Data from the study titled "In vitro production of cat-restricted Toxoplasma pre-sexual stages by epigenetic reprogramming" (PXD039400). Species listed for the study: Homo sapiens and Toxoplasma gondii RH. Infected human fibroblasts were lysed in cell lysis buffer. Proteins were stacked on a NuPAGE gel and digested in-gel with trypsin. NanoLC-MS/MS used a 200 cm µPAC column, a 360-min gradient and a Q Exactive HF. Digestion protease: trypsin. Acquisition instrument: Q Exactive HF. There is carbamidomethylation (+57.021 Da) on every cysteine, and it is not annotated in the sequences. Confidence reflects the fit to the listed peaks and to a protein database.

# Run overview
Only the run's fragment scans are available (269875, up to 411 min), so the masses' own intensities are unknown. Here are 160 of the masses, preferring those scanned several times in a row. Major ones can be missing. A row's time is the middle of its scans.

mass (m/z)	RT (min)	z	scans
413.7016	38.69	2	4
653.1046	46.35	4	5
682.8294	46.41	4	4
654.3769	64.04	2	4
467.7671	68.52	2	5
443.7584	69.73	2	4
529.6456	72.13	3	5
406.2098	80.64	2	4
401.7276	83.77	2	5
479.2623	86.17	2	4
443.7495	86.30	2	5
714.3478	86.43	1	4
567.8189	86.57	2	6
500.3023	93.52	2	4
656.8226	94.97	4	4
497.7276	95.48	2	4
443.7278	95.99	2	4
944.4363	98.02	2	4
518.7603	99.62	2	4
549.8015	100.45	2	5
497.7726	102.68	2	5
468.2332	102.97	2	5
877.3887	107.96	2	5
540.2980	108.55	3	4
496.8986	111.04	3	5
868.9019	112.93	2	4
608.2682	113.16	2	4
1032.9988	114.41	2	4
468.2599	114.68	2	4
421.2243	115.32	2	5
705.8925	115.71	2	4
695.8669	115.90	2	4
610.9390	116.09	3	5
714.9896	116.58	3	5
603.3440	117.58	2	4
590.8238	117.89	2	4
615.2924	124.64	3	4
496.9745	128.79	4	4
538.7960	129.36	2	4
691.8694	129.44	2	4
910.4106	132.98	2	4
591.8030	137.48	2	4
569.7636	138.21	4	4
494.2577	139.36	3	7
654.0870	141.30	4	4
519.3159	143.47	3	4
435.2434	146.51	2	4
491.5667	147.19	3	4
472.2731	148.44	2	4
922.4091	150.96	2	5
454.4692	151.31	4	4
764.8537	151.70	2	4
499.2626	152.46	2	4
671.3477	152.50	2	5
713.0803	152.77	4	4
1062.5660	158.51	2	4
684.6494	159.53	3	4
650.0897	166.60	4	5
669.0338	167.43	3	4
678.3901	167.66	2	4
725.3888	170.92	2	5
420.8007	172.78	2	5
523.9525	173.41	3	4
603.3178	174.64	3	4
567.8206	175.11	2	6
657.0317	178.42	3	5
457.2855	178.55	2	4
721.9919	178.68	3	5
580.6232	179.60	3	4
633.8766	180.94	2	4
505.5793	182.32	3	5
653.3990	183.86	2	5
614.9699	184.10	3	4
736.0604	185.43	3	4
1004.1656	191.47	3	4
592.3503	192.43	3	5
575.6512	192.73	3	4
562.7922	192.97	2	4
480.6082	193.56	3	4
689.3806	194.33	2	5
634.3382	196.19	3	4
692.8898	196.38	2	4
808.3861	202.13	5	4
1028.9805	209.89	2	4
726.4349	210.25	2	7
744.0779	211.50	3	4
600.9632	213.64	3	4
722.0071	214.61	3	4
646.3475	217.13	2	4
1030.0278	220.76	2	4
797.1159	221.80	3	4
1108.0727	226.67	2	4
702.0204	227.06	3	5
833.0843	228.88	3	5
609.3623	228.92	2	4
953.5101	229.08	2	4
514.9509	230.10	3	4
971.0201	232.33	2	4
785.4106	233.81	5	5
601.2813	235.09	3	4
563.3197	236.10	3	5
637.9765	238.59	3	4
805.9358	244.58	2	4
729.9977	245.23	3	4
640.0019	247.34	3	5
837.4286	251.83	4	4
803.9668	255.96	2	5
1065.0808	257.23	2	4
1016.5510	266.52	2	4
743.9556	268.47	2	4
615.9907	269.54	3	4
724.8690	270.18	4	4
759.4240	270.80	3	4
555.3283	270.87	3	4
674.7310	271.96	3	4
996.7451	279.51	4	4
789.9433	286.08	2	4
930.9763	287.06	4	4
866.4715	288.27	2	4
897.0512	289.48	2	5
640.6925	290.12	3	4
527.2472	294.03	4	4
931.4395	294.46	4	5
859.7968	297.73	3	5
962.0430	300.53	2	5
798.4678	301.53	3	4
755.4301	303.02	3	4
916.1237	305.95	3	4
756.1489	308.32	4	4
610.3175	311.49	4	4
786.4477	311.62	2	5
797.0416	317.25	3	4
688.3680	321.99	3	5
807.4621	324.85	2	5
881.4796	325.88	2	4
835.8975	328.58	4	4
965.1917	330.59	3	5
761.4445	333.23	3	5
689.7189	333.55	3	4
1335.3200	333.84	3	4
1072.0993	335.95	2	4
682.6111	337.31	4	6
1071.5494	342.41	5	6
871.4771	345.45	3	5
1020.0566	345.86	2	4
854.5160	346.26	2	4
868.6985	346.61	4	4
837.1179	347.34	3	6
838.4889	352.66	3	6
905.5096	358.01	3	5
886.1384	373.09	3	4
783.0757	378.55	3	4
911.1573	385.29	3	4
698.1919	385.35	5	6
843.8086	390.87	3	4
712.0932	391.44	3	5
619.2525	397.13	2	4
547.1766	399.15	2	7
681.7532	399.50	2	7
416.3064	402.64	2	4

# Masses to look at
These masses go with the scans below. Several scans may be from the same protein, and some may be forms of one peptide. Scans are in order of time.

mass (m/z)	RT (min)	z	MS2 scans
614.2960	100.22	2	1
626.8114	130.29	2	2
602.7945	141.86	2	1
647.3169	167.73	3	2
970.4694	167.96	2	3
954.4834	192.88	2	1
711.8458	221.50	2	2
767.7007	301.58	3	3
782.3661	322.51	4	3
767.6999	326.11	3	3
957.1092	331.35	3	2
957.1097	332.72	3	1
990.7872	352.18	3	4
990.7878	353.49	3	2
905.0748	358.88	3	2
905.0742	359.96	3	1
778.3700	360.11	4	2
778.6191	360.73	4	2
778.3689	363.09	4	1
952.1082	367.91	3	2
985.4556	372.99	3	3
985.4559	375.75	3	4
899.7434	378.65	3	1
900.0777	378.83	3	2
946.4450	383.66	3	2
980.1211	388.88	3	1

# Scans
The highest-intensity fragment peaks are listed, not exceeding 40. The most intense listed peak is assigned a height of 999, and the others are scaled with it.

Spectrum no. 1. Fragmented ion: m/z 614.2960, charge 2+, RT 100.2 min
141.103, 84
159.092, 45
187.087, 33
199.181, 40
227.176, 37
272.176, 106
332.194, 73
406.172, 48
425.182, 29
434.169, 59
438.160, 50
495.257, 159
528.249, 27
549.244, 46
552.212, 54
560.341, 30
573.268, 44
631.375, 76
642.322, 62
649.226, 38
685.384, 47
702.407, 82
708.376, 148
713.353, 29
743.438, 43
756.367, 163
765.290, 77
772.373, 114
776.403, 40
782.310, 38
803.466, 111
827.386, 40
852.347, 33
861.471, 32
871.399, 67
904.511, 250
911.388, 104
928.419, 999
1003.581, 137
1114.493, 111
What each peak is: y(3) (332.194) | y(4) (495.257) | y(5) (642.322) | y(6) (756.367) | y(7) (871.399) | y(8) (928.419) | y(9) (1114.493) | y(8)-NH3 (911.388) | y(9)-NH3++ (549.244) | a(2) (272.176) | int NFY (425.182) | int GN[Deamidated]NF (434.169) | immonium W (159.092)
Putative IDs: {"LWGN[Deamidated]NFYNAK": 0.95}

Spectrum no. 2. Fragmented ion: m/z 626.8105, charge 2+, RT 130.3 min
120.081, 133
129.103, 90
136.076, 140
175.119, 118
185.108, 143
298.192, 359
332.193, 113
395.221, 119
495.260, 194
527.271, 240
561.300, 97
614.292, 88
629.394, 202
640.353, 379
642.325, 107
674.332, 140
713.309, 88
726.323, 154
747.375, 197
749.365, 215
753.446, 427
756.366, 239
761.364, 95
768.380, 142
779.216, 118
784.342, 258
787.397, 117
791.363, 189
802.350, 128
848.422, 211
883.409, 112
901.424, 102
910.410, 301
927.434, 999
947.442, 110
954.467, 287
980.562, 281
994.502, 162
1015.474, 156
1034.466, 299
Against scan 1, the neutral mass is about 25.03 Da heavier. The peaks in common include scan 1's y(3), y(4), y(5) and y(6).
What each peak is: y(3) (332.193) | y(4) (495.260) | y(5) (642.325) | y(6) (756.366) | y(8) (927.434) | y(1)-H2O (129.103) | y(8)-NH3 (910.410) | a(2) (298.192) | immonium F (120.081) | immonium Y (136.076)
Putative IDs: {"[Delta:H(2)C(2)]-LWGNNFYNAK": 0.85}

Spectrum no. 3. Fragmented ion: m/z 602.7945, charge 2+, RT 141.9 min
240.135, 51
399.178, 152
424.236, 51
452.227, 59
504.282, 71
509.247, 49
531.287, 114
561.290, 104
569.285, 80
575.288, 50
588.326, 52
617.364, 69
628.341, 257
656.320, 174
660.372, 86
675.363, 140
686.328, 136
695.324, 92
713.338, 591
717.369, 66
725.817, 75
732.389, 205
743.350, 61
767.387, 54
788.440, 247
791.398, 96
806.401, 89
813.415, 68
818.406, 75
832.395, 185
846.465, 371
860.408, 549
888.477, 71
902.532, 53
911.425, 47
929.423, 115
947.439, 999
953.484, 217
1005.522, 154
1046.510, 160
What each peak is: y(3) (399.178) | y(5) (569.285) | y(6) (656.320) | y(7) (713.338) | y(8) (860.408) | y(9) (947.439) | y(10) (1046.510) | b(9) (806.401) | y(7)-H2O (695.324) | y(9)-H2O (929.423) | b(3)-H2O (240.135)
Putative IDs: {"GTVSFGSGLHGW": 0.99}

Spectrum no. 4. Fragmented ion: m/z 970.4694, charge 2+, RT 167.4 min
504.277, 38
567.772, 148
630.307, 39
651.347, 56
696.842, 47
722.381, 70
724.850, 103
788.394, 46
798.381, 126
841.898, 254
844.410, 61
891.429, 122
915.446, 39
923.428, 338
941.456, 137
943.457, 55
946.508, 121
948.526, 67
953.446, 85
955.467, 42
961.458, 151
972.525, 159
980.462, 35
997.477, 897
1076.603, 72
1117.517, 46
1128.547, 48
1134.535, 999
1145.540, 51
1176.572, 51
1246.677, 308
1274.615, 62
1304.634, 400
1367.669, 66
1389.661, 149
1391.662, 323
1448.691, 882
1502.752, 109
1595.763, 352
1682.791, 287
Relative to scan 3, the neutral mass is about 735.35 Da heavier. Shifted by that mass: that scan's y(3) to 1134.535 (y(9) here), y(5) to 1304.634 (y(11) here), y(6) to 1391.662 (y(12) here), y(7) to 1448.691 (y(13) here), y(8) to 1595.763 (y(14) here).
What each peak is: y(4) (504.277) | y(5) (651.347) | y(6) (722.381) | y(8) (997.477) | y(9) (1134.535) | y(9)++ (567.772) | y(11) (1304.634) | y(12) (1391.662) | y(13) (1448.691) | y(13)++ (724.850) | y(14) (1595.763) | y(14)++ (798.381) | y(15) (1682.791) | y(15)++ (841.898) | y(16)++ (891.429) | b(10) (943.457) | y(7)-NH3 (923.428) | y(9)-NH3 (1117.517) | b(9)-H2O (788.394) | precursor-H2O++ (961.458)
Putative IDs: {"GTVSFGSGLHGW[Dioxidation]AFTVER": 0.90}

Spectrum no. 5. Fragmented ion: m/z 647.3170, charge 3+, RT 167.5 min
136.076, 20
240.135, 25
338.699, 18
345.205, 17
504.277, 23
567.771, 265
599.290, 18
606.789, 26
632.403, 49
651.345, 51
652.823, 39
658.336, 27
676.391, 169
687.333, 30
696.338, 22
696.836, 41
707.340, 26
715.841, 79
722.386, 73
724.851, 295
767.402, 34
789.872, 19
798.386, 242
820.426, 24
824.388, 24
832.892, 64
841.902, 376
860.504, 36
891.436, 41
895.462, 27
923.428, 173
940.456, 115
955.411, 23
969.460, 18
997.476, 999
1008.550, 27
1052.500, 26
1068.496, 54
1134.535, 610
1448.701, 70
Same neutral mass as scan 4, in a different charge state and at about the same time. The peaks in common include scan 4's y(8), y(9), y(9)++, y(13), y(13)++, y(14)++, y(15)++ and y(16)++.
What each peak is: y(4) (504.277) | y(5) (651.345) | y(6) (722.386) | y(7) (940.456) | y(8) (997.476) | y(9) (1134.535) | y(9)++ (567.771) | y(11)++ (652.823) | y(12)++ (696.338) | y(13) (1448.701) | y(13)++ (724.851) | y(14)++ (798.386) | y(15)++ (841.902) | y(16)++ (891.436) | y(7)-NH3 (923.428) | y(12)-H2O++ (687.333) | y(13)-H2O++ (715.841) | y(14)-NH3++ (789.872) | y(15)-H2O++ (832.892) | b(3)-H2O (240.135)
Putative IDs: {"GTVSFGSGLHGW[Dioxidation]AFTVER": 0.90}

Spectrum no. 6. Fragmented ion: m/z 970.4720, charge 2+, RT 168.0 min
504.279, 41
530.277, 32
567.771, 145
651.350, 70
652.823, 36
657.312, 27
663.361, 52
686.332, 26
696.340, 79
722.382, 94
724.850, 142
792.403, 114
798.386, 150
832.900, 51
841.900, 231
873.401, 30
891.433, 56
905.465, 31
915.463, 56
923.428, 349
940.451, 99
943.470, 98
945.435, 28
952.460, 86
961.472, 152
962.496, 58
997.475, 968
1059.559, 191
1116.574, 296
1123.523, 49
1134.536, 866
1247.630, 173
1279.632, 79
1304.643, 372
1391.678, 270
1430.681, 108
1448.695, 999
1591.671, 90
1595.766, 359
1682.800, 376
Same neutral mass as scan 5, at another charge and at about the same time. Recurring here: scan 5's y(9)++, y(11)++, y(12)++, y(13), y(13)++, y(14)++, y(15)++ and y(16)++.
What each peak is: y(4) (504.279) | y(5) (651.350) | y(6) (722.382) | y(7) (940.451) | y(8) (997.475) | y(9) (1134.536) | y(9)++ (567.771) | y(10) (1247.630) | y(11) (1304.643) | y(11)++ (652.823) | y(12) (1391.678) | y(12)++ (696.340) | y(13) (1448.695) | y(13)++ (724.850) | y(14) (1595.766) | y(14)++ (798.386) | y(15) (1682.800) | y(15)++ (841.900) | y(16)++ (891.433) | b(10) (943.470) | y(7)-NH3 (923.428) | y(13)-H2O (1430.681) | y(15)-H2O++ (832.900) | precursor-H2O++ (961.472)
Putative IDs: {"GTVSFGSGLHGW[Dioxidation]AFTVER": 0.90}

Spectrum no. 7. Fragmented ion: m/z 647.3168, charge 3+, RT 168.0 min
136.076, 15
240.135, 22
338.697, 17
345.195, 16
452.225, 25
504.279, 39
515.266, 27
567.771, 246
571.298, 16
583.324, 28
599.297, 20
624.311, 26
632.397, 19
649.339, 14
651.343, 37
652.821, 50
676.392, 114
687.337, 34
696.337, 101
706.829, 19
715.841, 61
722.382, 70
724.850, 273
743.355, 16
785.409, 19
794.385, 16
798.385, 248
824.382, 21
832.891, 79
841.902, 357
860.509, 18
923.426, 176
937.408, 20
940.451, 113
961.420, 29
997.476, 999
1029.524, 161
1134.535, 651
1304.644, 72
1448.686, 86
Same precursor as scan 5. Recurring here: scan 5's y(9), y(9)++, y(11)++, y(12)++, y(13), y(13)++, y(14)++ and y(15)++.
What each peak is: y(4) (504.279) | y(5) (651.343) | y(6) (722.382) | y(7) (940.451) | y(8) (997.476) | y(9) (1134.535) | y(9)++ (567.771) | y(10)++ (624.311) | y(11) (1304.644) | y(11)++ (652.821) | y(12)++ (696.337) | y(13) (1448.686) | y(13)++ (724.850) | y(14)++ (798.385) | y(15)++ (841.902) | y(7)-NH3 (923.426) | y(12)-H2O++ (687.337) | y(13)-H2O++ (715.841) | y(15)-H2O++ (832.891) | b(3)-H2O (240.135)
Putative IDs: {"GTVSFGSGLHGW[Dioxidation]AFTVER": 0.90}

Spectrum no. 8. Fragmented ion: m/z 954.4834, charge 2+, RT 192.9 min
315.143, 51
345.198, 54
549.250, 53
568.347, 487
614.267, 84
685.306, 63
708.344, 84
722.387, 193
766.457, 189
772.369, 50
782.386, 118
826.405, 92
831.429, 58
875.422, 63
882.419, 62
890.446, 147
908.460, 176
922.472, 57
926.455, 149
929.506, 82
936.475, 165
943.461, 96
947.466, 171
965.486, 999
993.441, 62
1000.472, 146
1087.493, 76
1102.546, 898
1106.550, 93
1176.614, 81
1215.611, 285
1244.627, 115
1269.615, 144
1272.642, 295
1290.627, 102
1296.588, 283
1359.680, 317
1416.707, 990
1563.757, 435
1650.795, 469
Compared with scan 4, this peptide measures about 31.97 Da lighter. Recurring here: that scan's b(10) and y(6). Moved by the same mass: scan 4's y(8) to 965.486, y(9) to 1102.546, y(11) to 1272.642, y(12) to 1359.680, y(13) to 1416.707.
What each peak is: y(6) (722.387) | y(7) (908.460) | y(8) (965.486) | y(9) (1102.546) | y(10) (1215.611) | y(11) (1272.642) | y(12) (1359.680) | y(13) (1416.707) | y(14) (1563.757) | y(14)++ (782.386) | y(15) (1650.795) | y(16)++ (875.422) | b(10) (943.461) | b(11) (1000.472) | y(7)-H2O (890.446) | y(8)-H2O (947.466) | int GWA (315.143)
Putative IDs: {"GTVSFGSGLHGWAFTVER": 0.90}

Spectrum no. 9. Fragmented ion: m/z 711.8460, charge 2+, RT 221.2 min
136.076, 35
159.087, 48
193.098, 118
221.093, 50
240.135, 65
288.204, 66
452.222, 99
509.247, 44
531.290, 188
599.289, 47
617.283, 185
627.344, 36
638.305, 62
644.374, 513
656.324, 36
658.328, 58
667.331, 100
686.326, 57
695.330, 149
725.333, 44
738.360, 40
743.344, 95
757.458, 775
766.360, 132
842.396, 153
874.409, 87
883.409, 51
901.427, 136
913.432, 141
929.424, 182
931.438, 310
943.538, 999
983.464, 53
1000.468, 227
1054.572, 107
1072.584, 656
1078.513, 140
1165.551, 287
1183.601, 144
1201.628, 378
Relative to scan 3, the neutral mass is about 218.10 Da heavier. Moved by the same mass: that scan's y(3) to 617.283 (y(5) here), y(6) to 874.409 (y(8) here), y(7) to 931.438 (y(9) here), y(8) to 1078.513 (y(10) here), y(9) to 1165.551 (y(11) here).
What each peak is: y(5) (617.283) | y(8) (874.409) | y(9) (931.438) | y(10) (1078.513) | y(11) (1165.551) | b(11) (1000.468) | y(9)-H2O (913.432) | b(3)-H2O (240.135)
Putative IDs: {"GTVSFGSGLHGWAF": 0.90}

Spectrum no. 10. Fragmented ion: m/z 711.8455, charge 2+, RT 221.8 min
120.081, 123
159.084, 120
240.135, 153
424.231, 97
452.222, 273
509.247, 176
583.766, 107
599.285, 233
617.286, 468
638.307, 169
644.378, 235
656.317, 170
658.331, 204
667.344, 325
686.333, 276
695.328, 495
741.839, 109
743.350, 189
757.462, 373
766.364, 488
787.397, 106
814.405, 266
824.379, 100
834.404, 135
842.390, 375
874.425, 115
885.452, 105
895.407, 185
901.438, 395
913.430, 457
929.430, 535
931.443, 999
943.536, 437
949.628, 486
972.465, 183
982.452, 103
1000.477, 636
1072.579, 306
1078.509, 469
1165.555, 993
Same precursor as scan 9. Recurring here: that scan's b(11), y(5), y(8), y(9), y(10) and y(11).
What each peak is: y(5) (617.286) | y(7) (787.397) | y(8) (874.425) | y(9) (931.443) | y(10) (1078.509) | y(11) (1165.555) | b(11) (1000.477) | y(9)-H2O (913.430) | b(3)-H2O (240.135) | immonium F (120.081)
Putative IDs: {"GTVSFGSGLHGWAF": 0.99}

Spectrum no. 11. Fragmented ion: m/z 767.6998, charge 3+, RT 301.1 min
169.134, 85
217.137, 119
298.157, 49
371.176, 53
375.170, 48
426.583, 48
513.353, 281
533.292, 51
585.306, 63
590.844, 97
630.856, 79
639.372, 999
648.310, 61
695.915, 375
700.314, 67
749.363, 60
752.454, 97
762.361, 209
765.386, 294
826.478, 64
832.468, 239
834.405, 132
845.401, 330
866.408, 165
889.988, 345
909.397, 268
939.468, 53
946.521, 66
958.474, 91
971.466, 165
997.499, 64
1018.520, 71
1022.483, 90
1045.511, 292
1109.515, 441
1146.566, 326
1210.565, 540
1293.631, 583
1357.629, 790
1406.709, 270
What each peak is: y(4) (533.292) | y(6) (762.361) | y(7) (909.397) | y(8) (1022.483) | y(9) (1109.515) | y(10) (1210.565) | y(11) (1357.629) | y(14)++ (866.408) | y(16)++ (971.466) | y(7)-CH4SO (845.401) | y(9)-CH4SO (1045.511) | y(10)-CH4SO (1146.566) | y(11)-CH4SO (1293.631) | y(12)-CH4SO (1406.709) | y(14)-CH4SO++ (834.405) | y(16)-CH4SO++ (939.468) | a(2) (217.137) | int PIC (371.176) | int ICT (375.170) | int PICTL (585.306)
Putative IDs: {"IMDPICTLFTSIM[Oxidation]NDEKEK": 0.99}

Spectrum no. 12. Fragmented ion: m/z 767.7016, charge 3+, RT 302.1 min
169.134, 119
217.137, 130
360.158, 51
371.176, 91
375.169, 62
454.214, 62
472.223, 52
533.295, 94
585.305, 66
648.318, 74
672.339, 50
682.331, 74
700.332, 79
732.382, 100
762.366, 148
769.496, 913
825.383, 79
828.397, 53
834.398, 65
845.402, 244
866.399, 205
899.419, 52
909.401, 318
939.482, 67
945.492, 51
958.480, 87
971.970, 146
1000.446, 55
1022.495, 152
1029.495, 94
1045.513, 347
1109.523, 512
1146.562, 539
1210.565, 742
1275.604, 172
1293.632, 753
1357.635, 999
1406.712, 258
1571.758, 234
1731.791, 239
Same precursor as scan 11. The peaks in common include scan 11's y(4), y(6), y(7), y(8), y(9), y(10), y(11) and y(14)++.
What each peak is: y(4) (533.295) | y(5) (648.318) | y(6) (762.366) | y(7) (909.401) | y(8) (1022.495) | y(9) (1109.523) | y(10) (1210.565) | y(11) (1357.635) | y(13) (1571.758) | y(14) (1731.791) | y(14)++ (866.399) | b(3) (360.158) | y(7)-CH4SO (845.402) | y(8)-CH4SO (958.480) | y(9)-CH4SO (1045.513) | y(10)-CH4SO (1146.562) | y(11)-CH4SO (1293.632) | y(12)-CH4SO (1406.712) | y(14)-CH4SO++ (834.398) | a(2) (217.137) | int PIC (371.176) | int ICT (375.169) | int PICT (472.223) | int PICTL (585.305) | int PICTLF (732.382)
Putative IDs: {"IMDPICTLFTSIM[Oxidation]NDEKEK": 0.99}

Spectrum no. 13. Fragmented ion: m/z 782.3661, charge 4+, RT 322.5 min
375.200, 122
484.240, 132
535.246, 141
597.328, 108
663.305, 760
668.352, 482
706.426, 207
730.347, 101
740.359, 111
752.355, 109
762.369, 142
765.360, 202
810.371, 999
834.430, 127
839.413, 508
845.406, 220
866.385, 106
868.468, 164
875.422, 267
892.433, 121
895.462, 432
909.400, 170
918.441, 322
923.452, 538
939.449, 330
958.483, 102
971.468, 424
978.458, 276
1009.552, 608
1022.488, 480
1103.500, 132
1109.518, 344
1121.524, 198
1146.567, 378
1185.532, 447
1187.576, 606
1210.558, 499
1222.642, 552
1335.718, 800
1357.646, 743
Relative to scan 12, the neutral mass is about 825.35 Da heavier. Recurring here: that scan's y(6), y(7), y(8), y(9), y(10), y(11) and y(14)++. Moved by the same mass: that scan's b(3) to 1185.532 (b(9) here).
What each peak is: y(6) (762.369) | y(7) (909.400) | y(8) (1022.488) | y(9) (1109.518) | y(10) (1210.558) | y(11) (1357.646) | y(14)++ (866.385) | y(16)++ (971.468) | b(4) (535.246) | b(5) (663.305) | b(6) (810.371) | b(7) (923.452) | b(9) (1185.532) | y(7)-CH4SO (845.406) | y(8)-CH4SO (958.483) | y(10)-CH4SO (1146.567) | b(9)-CH4SO (1121.524) | a(7) (895.462)
Putative IDs: {"RAFCQFIM[Oxidation]DPICTLFTSIM[Oxidation]NDEKEK": 0.99}

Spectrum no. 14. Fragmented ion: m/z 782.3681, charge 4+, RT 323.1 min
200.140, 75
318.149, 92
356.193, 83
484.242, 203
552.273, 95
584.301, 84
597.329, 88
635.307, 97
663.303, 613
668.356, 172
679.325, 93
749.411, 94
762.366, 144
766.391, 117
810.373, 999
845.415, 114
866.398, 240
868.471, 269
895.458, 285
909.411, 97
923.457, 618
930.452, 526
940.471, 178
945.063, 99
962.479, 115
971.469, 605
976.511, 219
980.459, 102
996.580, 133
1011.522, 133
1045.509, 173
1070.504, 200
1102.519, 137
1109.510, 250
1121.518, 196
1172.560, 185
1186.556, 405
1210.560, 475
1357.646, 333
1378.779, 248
Same precursor as scan 13. The peaks in common include that scan's b(7), y(6), y(7), y(9), y(10), y(11), y(14)++ and y(16)++.
What each peak is: y(6) (762.366) | y(7) (909.411) | y(9) (1109.510) | y(10) (1210.560) | y(11) (1357.646) | y(11)++ (679.325) | y(14)++ (866.398) | y(16)++ (971.469) | y(18)++ (1102.519) | b(5) (663.303) | b(6) (810.373) | b(7) (923.457) | b(8) (1070.504) | y(16)-H2O++ (962.479) | b(9)-CH4SO (1121.518) | a(5) (635.307) | a(7) (895.458)
Putative IDs: {"RAFCQFIM[Oxidation]DPICTLFTSIM[Oxidation]NDEKEK": 0.90}

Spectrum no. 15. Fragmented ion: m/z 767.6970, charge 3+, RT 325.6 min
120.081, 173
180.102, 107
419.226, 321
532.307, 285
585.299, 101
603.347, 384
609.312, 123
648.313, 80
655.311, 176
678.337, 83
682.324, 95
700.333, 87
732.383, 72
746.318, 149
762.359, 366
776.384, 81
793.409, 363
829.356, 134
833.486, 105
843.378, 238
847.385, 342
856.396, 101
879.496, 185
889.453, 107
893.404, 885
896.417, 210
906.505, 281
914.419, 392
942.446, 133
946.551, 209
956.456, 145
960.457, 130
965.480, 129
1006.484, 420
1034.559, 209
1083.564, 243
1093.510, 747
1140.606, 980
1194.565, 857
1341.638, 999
What each peak is: y(5) (648.313) | y(6) (762.359) | y(7) (893.404) | y(8) (1006.484) | y(9) (1093.510) | y(10) (1194.565) | y(11) (1341.638) | b(6) (746.318) | b(7) (847.385) | b(8) (960.457) | b(6)-CH4SO (682.324) | b(7)-H2O (829.356) | b(8)-H2O (942.446) | immonium F (120.081)
Putative IDs: {"IM[Oxidation]DPICTLFTSIMNDEKEK": 0.95}

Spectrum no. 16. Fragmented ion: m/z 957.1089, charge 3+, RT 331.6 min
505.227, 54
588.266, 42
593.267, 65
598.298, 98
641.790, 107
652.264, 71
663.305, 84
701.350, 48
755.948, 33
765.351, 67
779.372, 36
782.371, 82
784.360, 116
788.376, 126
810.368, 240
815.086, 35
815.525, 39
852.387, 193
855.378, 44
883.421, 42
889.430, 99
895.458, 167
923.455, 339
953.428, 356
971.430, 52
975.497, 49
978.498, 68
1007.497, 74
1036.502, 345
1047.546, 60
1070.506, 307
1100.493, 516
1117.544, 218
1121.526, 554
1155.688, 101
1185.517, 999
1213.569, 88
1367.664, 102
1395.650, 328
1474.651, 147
Relative to scan 13, this peptide measures about 257.13 Da lighter. Recurring here: that scan's b(5), b(6), b(7) and b(9). Moved by the same mass: scan 13's y(6) to 505.227 (y(4) here), y(7) to 652.264 (y(5) here), y(8) to 765.351 (y(6) here), y(9) to 852.387 (y(7) here), y(10) to 953.428 (y(8) here).
What each peak is: y(4) (505.227) | y(5) (652.264) | y(6) (765.351) | y(7) (852.387) | y(8) (953.428) | y(9) (1100.493) | y(10) (1213.569) | y(12) (1474.651) | b(5) (663.305) | b(6) (810.368) | b(7) (923.455) | b(8) (1070.506) | b(9) (1185.517) | b(9)++ (593.267) | b(10)++ (641.790) | b(11) (1395.650) | y(5)-CH4SO (588.266) | y(6)-CH4SO (701.350) | y(7)-CH4SO (788.376) | y(8)-CH4SO (889.430) | y(9)-CH4SO (1036.502) | y(10)-H2O++ (598.298) | b(9)-CH4SO (1121.526) | a(7) (895.458) | a(11) (1367.664)
Putative IDs: {"RAFCQFIM[Oxidation]DPICTLFTSIM[Oxidation]NDEK": 0.99}

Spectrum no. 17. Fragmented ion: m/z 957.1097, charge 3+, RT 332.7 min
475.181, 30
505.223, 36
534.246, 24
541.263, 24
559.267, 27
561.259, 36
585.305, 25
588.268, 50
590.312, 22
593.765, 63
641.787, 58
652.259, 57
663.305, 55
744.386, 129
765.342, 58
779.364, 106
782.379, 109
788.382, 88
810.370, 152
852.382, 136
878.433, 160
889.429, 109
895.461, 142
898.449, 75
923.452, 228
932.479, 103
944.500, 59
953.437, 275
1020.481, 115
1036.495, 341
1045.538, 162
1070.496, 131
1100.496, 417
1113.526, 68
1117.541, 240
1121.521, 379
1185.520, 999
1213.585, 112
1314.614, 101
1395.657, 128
The same precursor as scan 16. The peaks in common include scan 16's b(11), y(4), y(5), y(6), y(7), y(8), y(9) and y(10).
What each peak is: y(4) (505.223) | y(5) (652.259) | y(6) (765.342) | y(7) (852.382) | y(8) (953.437) | y(9) (1100.496) | y(10) (1213.585) | y(11) (1314.614) | b(5) (663.305) | b(6) (810.370) | b(7) (923.452) | b(8) (1070.496) | b(9) (1185.520) | b(10)++ (641.787) | b(11) (1395.657) | y(5)-CH4SO (588.268) | y(7)-CH4SO (788.382) | y(8)-CH4SO (889.429) | y(9)-CH4SO (1036.495) | b(9)-CH4SO (1121.521) | a(6) (782.379) | a(7) (895.461) | int PICTL (585.305)
Putative IDs: {"RAFCQFIM[Oxidation]DPICTLFTSIM[Oxidation]NDEK": 0.99}

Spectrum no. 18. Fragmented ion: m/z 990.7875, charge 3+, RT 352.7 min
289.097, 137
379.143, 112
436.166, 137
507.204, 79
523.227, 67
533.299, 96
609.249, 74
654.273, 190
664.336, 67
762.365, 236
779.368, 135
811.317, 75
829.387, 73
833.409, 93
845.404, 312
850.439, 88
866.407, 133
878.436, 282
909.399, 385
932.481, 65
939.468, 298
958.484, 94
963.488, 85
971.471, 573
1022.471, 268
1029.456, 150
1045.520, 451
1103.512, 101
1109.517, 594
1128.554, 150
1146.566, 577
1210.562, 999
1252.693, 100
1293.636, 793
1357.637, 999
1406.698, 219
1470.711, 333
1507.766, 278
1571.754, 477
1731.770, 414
Compared with scan 13, this peptide measures about 156.09 Da lighter. The peaks in common include scan 13's y(6), y(7), y(8), y(9), y(10), y(11) and y(16)++. Moved by the same mass: scan 13's b(4) to 379.143 (b(3) here), b(5) to 507.204 (b(4) here), b(6) to 654.273 (b(5) here).
What each peak is: y(4) (533.299) | y(6) (762.365) | y(7) (909.399) | y(8) (1022.471) | y(9) (1109.517) | y(10) (1210.562) | y(11) (1357.637) | y(12) (1470.711) | y(13) (1571.754) | y(14) (1731.770) | y(14)++ (866.407) | y(16)++ (971.471) | b(3) (379.143) | b(4) (507.204) | b(5) (654.273) | y(7)-CH4SO (845.404) | y(8)-CH4SO (958.484) | y(9)-CH4SO (1045.520) | y(10)-CH4SO (1146.566) | y(11)-CH4SO (1293.636) | y(13)-CH4SO (1507.766) | y(16)-CH4SO++ (939.468) | int CQ (289.097) | int FCQ (436.166) | int FIM[Oxidation]D (523.227)
Putative IDs: {"AFCQFIM[Oxidation]DPICTLFTSIM[Oxidation]NDEKEK": 0.99}

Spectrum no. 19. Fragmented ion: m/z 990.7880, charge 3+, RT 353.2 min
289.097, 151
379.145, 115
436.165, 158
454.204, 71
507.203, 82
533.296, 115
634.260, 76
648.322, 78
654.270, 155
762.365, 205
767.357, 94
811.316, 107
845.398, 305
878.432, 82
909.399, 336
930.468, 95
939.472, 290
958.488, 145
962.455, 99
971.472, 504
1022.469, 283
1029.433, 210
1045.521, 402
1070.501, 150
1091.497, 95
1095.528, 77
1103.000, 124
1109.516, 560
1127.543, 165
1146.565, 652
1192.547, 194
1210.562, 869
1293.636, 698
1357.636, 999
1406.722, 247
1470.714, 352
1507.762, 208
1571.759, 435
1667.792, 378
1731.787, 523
The same precursor as scan 18. The peaks in common include that scan's y(7), y(9), y(10), y(11), y(12), y(13), y(14) and y(16)++.
What each peak is: y(4) (533.296) | y(5) (648.322) | y(6) (762.365) | y(7) (909.399) | y(9) (1109.516) | y(10) (1210.562) | y(11) (1357.636) | y(12) (1470.714) | y(13) (1571.759) | y(14) (1731.787) | y(16)++ (971.472) | b(3) (379.145) | b(4) (507.203) | b(5) (654.270) | b(6) (767.357) | y(7)-CH4SO (845.398) | y(8)-CH4SO (958.488) | y(9)-CH4SO (1045.521) | y(9)-H2O (1091.497) | y(10)-CH4SO (1146.565) | y(10)-H2O (1192.547) | y(11)-CH4SO (1293.636) | y(12)-CH4SO (1406.722) | y(13)-CH4SO (1507.762) | y(14)-CH4SO (1667.792) | y(16)-CH4SO++ (939.472) | y(16)-H2O++ (962.455) | int CQ (289.097) | int FCQ (436.165)
Putative IDs: {"AFCQFIM[Oxidation]DPICTLFTSIM[Oxidation]NDEKEK": 0.99}

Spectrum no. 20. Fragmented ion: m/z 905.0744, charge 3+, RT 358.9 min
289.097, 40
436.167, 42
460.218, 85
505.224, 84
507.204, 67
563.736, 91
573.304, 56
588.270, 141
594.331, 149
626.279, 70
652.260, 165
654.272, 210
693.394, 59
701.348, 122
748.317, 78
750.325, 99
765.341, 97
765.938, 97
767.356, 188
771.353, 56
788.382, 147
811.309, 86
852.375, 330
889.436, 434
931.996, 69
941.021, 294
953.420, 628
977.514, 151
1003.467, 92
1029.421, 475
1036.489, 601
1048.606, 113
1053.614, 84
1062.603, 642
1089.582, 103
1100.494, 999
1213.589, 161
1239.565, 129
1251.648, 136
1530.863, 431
Against scan 16, the neutral mass is about 156.10 Da lighter. Shared peaks include scan 16's y(4), y(5), y(6), y(7), y(8), y(9) and y(10). Moved by the same mass: scan 16's b(5) to 507.204 (b(4) here), b(6) to 654.272 (b(5) here), b(7) to 767.356 (b(6) here), b(9) to 1029.421 (b(8) here), b(11) to 1239.565 (b(10) here).
What each peak is: y(4) (505.224) | y(5) (652.260) | y(6) (765.341) | y(7) (852.375) | y(8) (953.420) | y(9) (1100.494) | y(10) (1213.589) | b(4) (507.204) | b(5) (654.272) | b(6) (767.356) | b(8) (1029.421) | b(10) (1239.565) | y(6)-CH4SO (701.348) | y(6)-NH3 (748.317) | y(7)-CH4SO (788.382) | y(9)-CH4SO (1036.489) | b(6)-NH3 (750.325) | a(5) (626.279) | int CQ (289.097) | int FCQ (436.167)
Putative IDs: {"AFCQFIM[Oxidation]DPICTLFTSIM[Oxidation]NDEK": 0.99}

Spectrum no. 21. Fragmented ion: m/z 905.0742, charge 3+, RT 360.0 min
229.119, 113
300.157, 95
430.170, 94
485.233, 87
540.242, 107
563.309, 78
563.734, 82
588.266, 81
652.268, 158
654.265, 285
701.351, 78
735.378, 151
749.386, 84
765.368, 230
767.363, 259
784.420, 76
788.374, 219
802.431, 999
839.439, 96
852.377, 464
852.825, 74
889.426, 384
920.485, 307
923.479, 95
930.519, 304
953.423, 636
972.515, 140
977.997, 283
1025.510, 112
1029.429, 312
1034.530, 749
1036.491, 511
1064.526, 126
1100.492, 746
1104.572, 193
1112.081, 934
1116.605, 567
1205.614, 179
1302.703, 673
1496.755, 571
The same precursor as scan 20. Shared peaks include that scan's b(5), b(6), b(8), y(5), y(7), y(8) and y(9).
What each peak is: y(5) (652.268) | y(7) (852.377) | y(8) (953.423) | y(9) (1100.492) | b(5) (654.265) | b(6) (767.363) | b(8) (1029.429) | y(5)-CH4SO (588.266) | y(6)-CH4SO (701.351) | y(7)-CH4SO (788.374) | y(8)-CH4SO (889.426) | y(9)-CH4SO (1036.491)
Putative IDs: {"AFCQFIM[Oxidation]DPICTLFTSIM[Oxidation]NDEK": 0.90}

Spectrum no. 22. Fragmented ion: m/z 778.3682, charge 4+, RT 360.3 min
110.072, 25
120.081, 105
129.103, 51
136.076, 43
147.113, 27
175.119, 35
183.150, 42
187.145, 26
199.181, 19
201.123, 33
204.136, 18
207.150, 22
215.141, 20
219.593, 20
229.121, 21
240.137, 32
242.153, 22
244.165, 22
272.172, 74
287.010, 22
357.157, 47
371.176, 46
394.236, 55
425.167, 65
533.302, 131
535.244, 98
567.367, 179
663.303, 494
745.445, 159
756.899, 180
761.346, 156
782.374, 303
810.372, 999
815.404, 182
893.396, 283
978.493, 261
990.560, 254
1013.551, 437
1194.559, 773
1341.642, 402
Compared with scan 13, this peptide measures about 15.99 Da lighter. The peaks in common include that scan's b(4), b(5) and b(6). Shifted by that mass: scan 13's y(7) to 893.396, y(10) to 1194.559, y(11) to 1341.642.
What each peak is: y(1) (147.113) | y(4) (533.302) | y(7) (893.396) | y(10) (1194.559) | y(11) (1341.642) | b(4) (535.244) | b(5) (663.303) | b(6) (810.372) | y(1)-H2O (129.103) | a(6) (782.374) | int TL-CO (187.145) | int SI (201.123) | int TL (215.141) | int PIC (371.176) | immonium F (120.081)
Putative IDs: {"RAFCQFIM[Oxidation]DPICTLFTSIMNDEKEK": 0.90}

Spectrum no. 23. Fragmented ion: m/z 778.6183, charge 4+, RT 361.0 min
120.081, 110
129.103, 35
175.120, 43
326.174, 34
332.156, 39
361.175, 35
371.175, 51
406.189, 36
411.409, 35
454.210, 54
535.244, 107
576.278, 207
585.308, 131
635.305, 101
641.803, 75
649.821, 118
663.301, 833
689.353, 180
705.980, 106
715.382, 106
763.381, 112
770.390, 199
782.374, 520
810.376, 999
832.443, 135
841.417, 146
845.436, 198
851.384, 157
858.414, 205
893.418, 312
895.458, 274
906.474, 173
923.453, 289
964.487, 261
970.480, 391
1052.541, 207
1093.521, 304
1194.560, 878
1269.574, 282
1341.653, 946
What each peak is: y(7) (893.418) | y(9) (1093.521) | y(10) (1194.560) | y(11) (1341.653) | y(14)++ (858.414) | b(4) (535.244) | b(5) (663.301) | b(5)++ (332.156) | b(6) (810.376) | b(7) (923.453) | y(1)-H2O (129.103) | a(6) (782.374) | a(7) (895.458) | int DPI (326.174) | int PIC (371.175) | int PICTL (585.308) | immonium F (120.081)
Putative IDs: {"RAFCQFIM[Oxidation]DPICTLFTSIMNDEKEK selected as M+1": 0.90}

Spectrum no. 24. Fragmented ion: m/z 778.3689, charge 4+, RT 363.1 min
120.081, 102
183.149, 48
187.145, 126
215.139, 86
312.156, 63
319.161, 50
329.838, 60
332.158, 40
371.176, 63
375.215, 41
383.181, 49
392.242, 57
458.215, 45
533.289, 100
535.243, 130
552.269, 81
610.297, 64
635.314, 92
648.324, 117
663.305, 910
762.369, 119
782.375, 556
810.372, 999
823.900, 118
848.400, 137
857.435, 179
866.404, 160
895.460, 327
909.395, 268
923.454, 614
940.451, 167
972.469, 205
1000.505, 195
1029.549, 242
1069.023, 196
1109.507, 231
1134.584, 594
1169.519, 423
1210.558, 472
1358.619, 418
The same precursor as scan 22, but 3 min later. A modification may sit on another residue here, which would move the fragments between the two sites. Recurring here: scan 22's b(4), b(5), b(6) and y(4).
What each peak is: y(4) (533.289) | y(5) (648.324) | y(6) (762.369) | y(7) (909.395) | y(9) (1109.507) | y(10) (1210.558) | y(14)++ (866.404) | b(3) (375.215) | b(4) (535.243) | b(5) (663.305) | b(5)++ (332.158) | b(6) (810.372) | b(7) (923.454) | b(9) (1169.519) | a(6) (782.375) | a(7) (895.460) | int TL-CO (187.145) | int TL (215.139) | int PIC (371.176) | immonium F (120.081)
Putative IDs: {"RAFCQFIMDPICTLFTSIM[Oxidation]NDEKEK": 0.99}

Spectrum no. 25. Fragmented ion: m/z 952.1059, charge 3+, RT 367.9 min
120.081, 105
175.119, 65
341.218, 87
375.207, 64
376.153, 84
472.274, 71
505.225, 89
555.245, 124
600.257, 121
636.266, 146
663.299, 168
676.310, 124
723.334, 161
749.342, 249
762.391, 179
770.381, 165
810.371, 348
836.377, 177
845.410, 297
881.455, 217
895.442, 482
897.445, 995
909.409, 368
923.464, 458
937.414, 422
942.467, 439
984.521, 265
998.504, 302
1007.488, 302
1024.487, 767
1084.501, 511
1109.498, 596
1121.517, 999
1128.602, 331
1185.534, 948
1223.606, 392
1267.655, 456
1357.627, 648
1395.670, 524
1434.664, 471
What each peak is: y(4) (505.225) | y(5) (636.266) | y(6) (749.342) | y(7) (836.377) | y(8) (937.414) | y(9) (1084.501) | b(3) (375.207) | b(5) (663.299) | b(6) (810.371) | b(7) (923.464) | b(9) (1185.534) | b(11) (1395.670) | b(9)-CH4SO (1121.517) | int IM[Oxidation]D (376.153) | immonium F (120.081)
Putative IDs: {"RAFCQFIM[Oxidation]DPICTLFTSIMNDEK selected as M+1": 0.99}

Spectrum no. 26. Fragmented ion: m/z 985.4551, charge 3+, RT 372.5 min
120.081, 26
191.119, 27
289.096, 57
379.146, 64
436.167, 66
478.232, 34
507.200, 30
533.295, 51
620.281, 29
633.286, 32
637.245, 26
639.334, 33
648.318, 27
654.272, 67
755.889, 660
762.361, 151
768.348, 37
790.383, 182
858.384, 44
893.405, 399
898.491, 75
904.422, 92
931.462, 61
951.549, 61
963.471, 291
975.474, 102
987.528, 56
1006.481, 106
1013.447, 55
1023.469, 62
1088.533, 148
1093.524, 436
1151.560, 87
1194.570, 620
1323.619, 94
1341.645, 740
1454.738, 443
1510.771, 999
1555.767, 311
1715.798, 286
Against scan 18, this peptide measures about 16.00 Da lighter. The peaks in common include scan 18's b(3), b(4), b(5), y(4) and y(6). Shifted by that mass: scan 18's y(7) to 893.405, y(8) to 1006.481, y(9) to 1093.524, y(10) to 1194.570, y(11) to 1341.645.
What each peak is: y(4) (533.295) | y(5) (648.318) | y(6) (762.361) | y(7) (893.405) | y(8) (1006.481) | y(9) (1093.524) | y(10) (1194.570) | y(11) (1341.645) | y(12) (1454.738) | y(13) (1555.767) | y(14) (1715.798) | y(16)++ (963.471) | b(3) (379.146) | b(4) (507.200) | b(5) (654.272) | y(11)-H2O (1323.619) | b(5)-NH3 (637.245) | a(2) (191.119) | int CQ (289.096) | int FCQ (436.167) | immonium F (120.081)
Putative IDs: {"AFCQFIM[Oxidation]DPICTLFTSIMNDEKEK": 0.99}

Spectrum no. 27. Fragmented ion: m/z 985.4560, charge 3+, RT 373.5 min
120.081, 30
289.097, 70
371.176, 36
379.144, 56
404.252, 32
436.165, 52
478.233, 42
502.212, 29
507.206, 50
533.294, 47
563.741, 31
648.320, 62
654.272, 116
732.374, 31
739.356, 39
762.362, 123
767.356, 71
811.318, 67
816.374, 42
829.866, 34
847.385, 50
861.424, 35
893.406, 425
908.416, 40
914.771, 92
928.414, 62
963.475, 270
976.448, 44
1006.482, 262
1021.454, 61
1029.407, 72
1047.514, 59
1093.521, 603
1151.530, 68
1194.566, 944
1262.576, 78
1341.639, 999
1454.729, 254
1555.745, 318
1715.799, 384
Same precursor as scan 26. The peaks in common include scan 26's y(7), y(8), y(9), y(10), y(11), y(12), y(14) and y(16)++.
What each peak is: y(3) (404.252) | y(4) (533.294) | y(5) (648.320) | y(6) (762.362) | y(7) (893.406) | y(8) (1006.482) | y(9) (1093.521) | y(10) (1194.566) | y(11) (1341.639) | y(12) (1454.729) | y(14) (1715.799) | y(16)++ (963.475) | b(3) (379.144) | b(4) (507.206) | b(5) (654.272) | b(6) (767.356) | a(6) (739.356) | int CQ (289.097) | int PIC (371.176) | int FCQ (436.165) | int DEKE (502.212) | int PICTLF (732.374) | immonium F (120.081)
Putative IDs: {"AFCQFIM[Oxidation]DPICTLFTSIMNDEKEK": 0.99}

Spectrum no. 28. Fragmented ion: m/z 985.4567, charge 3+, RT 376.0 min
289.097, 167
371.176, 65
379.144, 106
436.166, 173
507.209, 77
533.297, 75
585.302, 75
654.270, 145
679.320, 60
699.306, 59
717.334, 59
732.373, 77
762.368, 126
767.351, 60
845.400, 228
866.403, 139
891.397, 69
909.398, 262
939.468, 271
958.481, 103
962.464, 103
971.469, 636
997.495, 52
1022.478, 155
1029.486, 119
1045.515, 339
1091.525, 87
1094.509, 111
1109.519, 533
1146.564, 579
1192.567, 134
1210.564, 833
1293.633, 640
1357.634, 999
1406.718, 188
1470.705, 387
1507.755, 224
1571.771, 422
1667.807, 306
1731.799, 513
Same precursor as scan 27, but 2 min later. A modification may sit on another residue here, which would move the fragments between the two sites. Shared peaks include scan 27's b(3), b(4), b(5), b(6), y(4) and y(6).
What each peak is: y(4) (533.297) | y(6) (762.368) | y(7) (909.398) | y(8) (1022.478) | y(9) (1109.519) | y(10) (1210.564) | y(11) (1357.634) | y(11)++ (679.320) | y(12) (1470.705) | y(13) (1571.771) | y(14) (1731.799) | y(14)++ (866.403) | y(16)++ (971.469) | y(18)++ (1094.509) | b(3) (379.144) | b(4) (507.209) | b(5) (654.270) | b(6) (767.351) | y(7)-CH4SO (845.400) | y(7)-H2O (891.397) | y(8)-CH4SO (958.481) | y(9)-CH4SO (1045.515) | y(9)-H2O (1091.525) | y(10)-CH4SO (1146.564) | y(10)-H2O (1192.567) | y(11)-CH4SO (1293.633) | y(12)-CH4SO (1406.718) | y(14)-CH4SO (1667.807) | y(16)-CH4SO++ (939.468) | y(16)-H2O++ (962.464) | int CQ (289.097) | int PIC (371.176) | int FCQ (436.166) | int PICTLF (732.373)
Putative IDs: {"AFCQFIMDPICTLFTSIM[Oxidation]NDEKEK": 0.99}

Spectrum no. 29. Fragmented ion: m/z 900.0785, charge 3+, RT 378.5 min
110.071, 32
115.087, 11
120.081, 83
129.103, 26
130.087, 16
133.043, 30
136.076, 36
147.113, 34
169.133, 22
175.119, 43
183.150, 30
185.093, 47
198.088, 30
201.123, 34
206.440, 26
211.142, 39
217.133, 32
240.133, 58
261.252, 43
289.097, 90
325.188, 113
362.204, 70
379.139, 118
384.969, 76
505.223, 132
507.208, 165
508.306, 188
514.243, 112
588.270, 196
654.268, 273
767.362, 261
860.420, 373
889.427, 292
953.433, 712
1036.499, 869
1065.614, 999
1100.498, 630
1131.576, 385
What each peak is: y(1) (147.113) | y(4) (505.223) | y(8) (953.433) | y(9) (1100.498) | b(3) (379.139) | b(4) (507.208) | b(5) (654.268) | b(6) (767.362) | y(1)-H2O (129.103) | y(1)-NH3 (130.087) | y(8)-CH4SO (889.427) | y(9)-CH4SO (1036.499) | immonium F (120.081) | immonium C(cam) (133.043)
Putative IDs: {"AFCQFIMDPICTLFTSIM[Oxidation]NDEK selected as M+1": 0.90}

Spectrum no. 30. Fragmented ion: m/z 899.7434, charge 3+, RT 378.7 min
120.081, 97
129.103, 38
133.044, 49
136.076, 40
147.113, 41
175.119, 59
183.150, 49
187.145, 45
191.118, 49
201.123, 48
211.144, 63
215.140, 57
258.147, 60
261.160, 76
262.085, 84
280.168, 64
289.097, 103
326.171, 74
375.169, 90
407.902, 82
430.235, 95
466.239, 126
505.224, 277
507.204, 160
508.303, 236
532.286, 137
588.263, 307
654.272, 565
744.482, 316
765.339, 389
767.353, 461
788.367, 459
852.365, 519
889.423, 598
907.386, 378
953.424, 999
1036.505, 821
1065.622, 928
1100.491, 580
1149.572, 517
Relative to scan 21, the neutral mass is about 15.99 Da lighter. Shared peaks include scan 21's b(5), b(6), y(7), y(8) and y(9).
What each peak is: y(1) (147.113) | y(4) (505.224) | y(6) (765.339) | y(7) (852.365) | y(8) (953.424) | y(9) (1100.491) | b(4) (507.204) | b(5) (654.272) | b(6) (767.353) | y(1)-H2O (129.103) | y(2)-H2O (258.147) | y(5)-CH4SO (588.263) | y(8)-CH4SO (889.423) | y(10)-CH4SO (1149.572) | a(2) (191.118) | int PI-CO (183.150) | int TL-CO (187.145) | int SI (201.123) | int PI (211.144) | int TL (215.140) | int FI (261.160) | int CT (262.085) | int CQ (289.097) | int DPI (326.171) | int ICT (375.169) | immonium F (120.081) | immonium C(cam) (133.044)
Putative IDs: {"AFCQFIMDPICTLFTSIM[Oxidation]NDEK": 0.90}

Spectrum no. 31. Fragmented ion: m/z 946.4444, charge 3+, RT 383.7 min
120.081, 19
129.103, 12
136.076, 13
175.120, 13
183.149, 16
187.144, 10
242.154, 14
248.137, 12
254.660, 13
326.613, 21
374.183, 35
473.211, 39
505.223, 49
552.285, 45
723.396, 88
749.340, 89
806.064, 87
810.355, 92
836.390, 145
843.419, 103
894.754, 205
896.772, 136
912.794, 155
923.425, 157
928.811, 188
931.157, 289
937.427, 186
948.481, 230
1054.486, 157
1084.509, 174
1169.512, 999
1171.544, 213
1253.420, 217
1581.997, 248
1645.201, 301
Relative to scan 24, this peptide measures about 273.14 Da lighter. Recurring here: scan 24's b(9). Shifted by that mass: scan 24's y(9) to 836.390 (y(7) here), y(10) to 937.427 (y(8) here).
What each peak is: y(4) (505.223) | y(6) (749.340) | y(7) (836.390) | y(8) (937.427) | y(9) (1084.509) | b(8) (1054.486) | b(9) (1169.512) | y(1)-H2O (129.103) | immonium F (120.081)
Putative IDs: {"RAFCQFIMDPICTLFTSIMNDEK": 0.90}

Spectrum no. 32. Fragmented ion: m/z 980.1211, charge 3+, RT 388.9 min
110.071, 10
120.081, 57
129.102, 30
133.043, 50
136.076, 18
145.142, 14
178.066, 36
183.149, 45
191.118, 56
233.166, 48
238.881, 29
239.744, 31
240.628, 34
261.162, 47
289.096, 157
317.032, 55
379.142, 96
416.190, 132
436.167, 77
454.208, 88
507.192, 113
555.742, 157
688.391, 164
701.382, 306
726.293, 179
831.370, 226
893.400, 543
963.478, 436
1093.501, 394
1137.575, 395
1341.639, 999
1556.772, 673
Against scan 26, this peptide measures about 16.00 Da lighter. The peaks in common include that scan's b(3), b(4), y(7), y(9), y(11) and y(16)++.
What each peak is: y(7) (893.400) | y(9) (1093.501) | y(11) (1341.639) | y(16)++ (963.478) | b(3) (379.142) | b(4) (507.192) | y(1)-H2O (129.102) | a(2) (191.118) | int CQ (289.096) | int FCQ (436.167) | immonium F (120.081) | immonium C(cam) (133.043)
Putative IDs: {"AFCQFIMDPICTLFTSIMNDEKEK": 0.90}

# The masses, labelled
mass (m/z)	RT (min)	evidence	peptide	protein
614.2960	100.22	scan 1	LWGN[Deamidated]NFYNAK	Elongation factor 2, putative (B6KID3)
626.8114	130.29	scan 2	[Delta:H(2)C(2)]-LWGNNFYNAK	Elongation factor 2, putative (B6KID3)
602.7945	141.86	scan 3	GTVSFGSGLHGW	Elongation factor 2, putative (B6KID3)
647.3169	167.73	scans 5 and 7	GTVSFGSGLHGW[Dioxidation]AFTVER	Elongation factor 2, putative (B6KID3)
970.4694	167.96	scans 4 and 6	GTVSFGSGLHGW[Dioxidation]AFTVER	Elongation factor 2, putative (B6KID3)
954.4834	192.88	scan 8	GTVSFGSGLHGWAFTVER	Elongation factor 2, putative (B6KID3)
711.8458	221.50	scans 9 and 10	GTVSFGSGLHGWAF	Elongation factor 2, putative (B6KID3)
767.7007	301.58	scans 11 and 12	IMDPICTLFTSIM[Oxidation]NDEKEK	Elongation factor 2, putative (B6KID3)
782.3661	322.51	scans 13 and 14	RAFCQFIM[Oxidation]DPICTLFTSIM[Oxidation]NDEKEK	Elongation factor 2, putative (B6KID3)
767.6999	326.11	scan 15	IM[Oxidation]DPICTLFTSIMNDEKEK	Elongation factor 2, putative (B6KID3)
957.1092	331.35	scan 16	RAFCQFIM[Oxidation]DPICTLFTSIM[Oxidation]NDEK	Elongation factor 2, putative (B6KID3)
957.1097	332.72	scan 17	RAFCQFIM[Oxidation]DPICTLFTSIM[Oxidation]NDEK	Elongation factor 2, putative (B6KID3)
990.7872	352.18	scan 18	AFCQFIM[Oxidation]DPICTLFTSIM[Oxidation]NDEKEK	Elongation factor 2, putative (B6KID3)
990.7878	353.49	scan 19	AFCQFIM[Oxidation]DPICTLFTSIM[Oxidation]NDEKEK	Elongation factor 2, putative (B6KID3)
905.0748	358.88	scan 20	AFCQFIM[Oxidation]DPICTLFTSIM[Oxidation]NDEK	Elongation factor 2, putative (B6KID3)
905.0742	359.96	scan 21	AFCQFIM[Oxidation]DPICTLFTSIM[Oxidation]NDEK	Elongation factor 2, putative (B6KID3)
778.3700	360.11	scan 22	RAFCQFIM[Oxidation]DPICTLFTSIMNDEKEK	Elongation factor 2, putative (B6KID3)
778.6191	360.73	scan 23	RAFCQFIM[Oxidation]DPICTLFTSIMNDEKEK selected as M+1	Elongation factor 2, putative (B6KID3)
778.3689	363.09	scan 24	RAFCQFIMDPICTLFTSIM[Oxidation]NDEKEK	Elongation factor 2, putative (B6KID3)
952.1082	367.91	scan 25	RAFCQFIM[Oxidation]DPICTLFTSIMNDEK selected as M+1	Elongation factor 2, putative (B6KID3)
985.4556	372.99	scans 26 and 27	AFCQFIM[Oxidation]DPICTLFTSIMNDEKEK	Elongation factor 2, putative (B6KID3)
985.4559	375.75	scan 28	AFCQFIMDPICTLFTSIM[Oxidation]NDEKEK	Elongation factor 2, putative (B6KID3)
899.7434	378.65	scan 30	AFCQFIMDPICTLFTSIM[Oxidation]NDEK	Elongation factor 2, putative (B6KID3)
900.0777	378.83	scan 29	AFCQFIMDPICTLFTSIM[Oxidation]NDEK selected as M+1	Elongation factor 2, putative (B6KID3)
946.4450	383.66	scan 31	RAFCQFIMDPICTLFTSIMNDEK	Elongation factor 2, putative (B6KID3)
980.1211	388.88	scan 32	AFCQFIMDPICTLFTSIMNDEKEK	Elongation factor 2, putative (B6KID3)

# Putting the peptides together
- Scans 1, 2, 3, 4, 5, 6, 7, 8, 9, 10, 11, 12, 13, 14, 15, 16, 17, 18, 19, 20, 21, 22, 23, 24, 25, 26, 27, 28, 29, 30, 31 and 32: 9 peptides of Elongation factor 2, putative (BN1205_043820, B6KID3, Toxoplasma gondii). These scans cover residues 201-218, 238-247 and 261-285 of its 832 residues.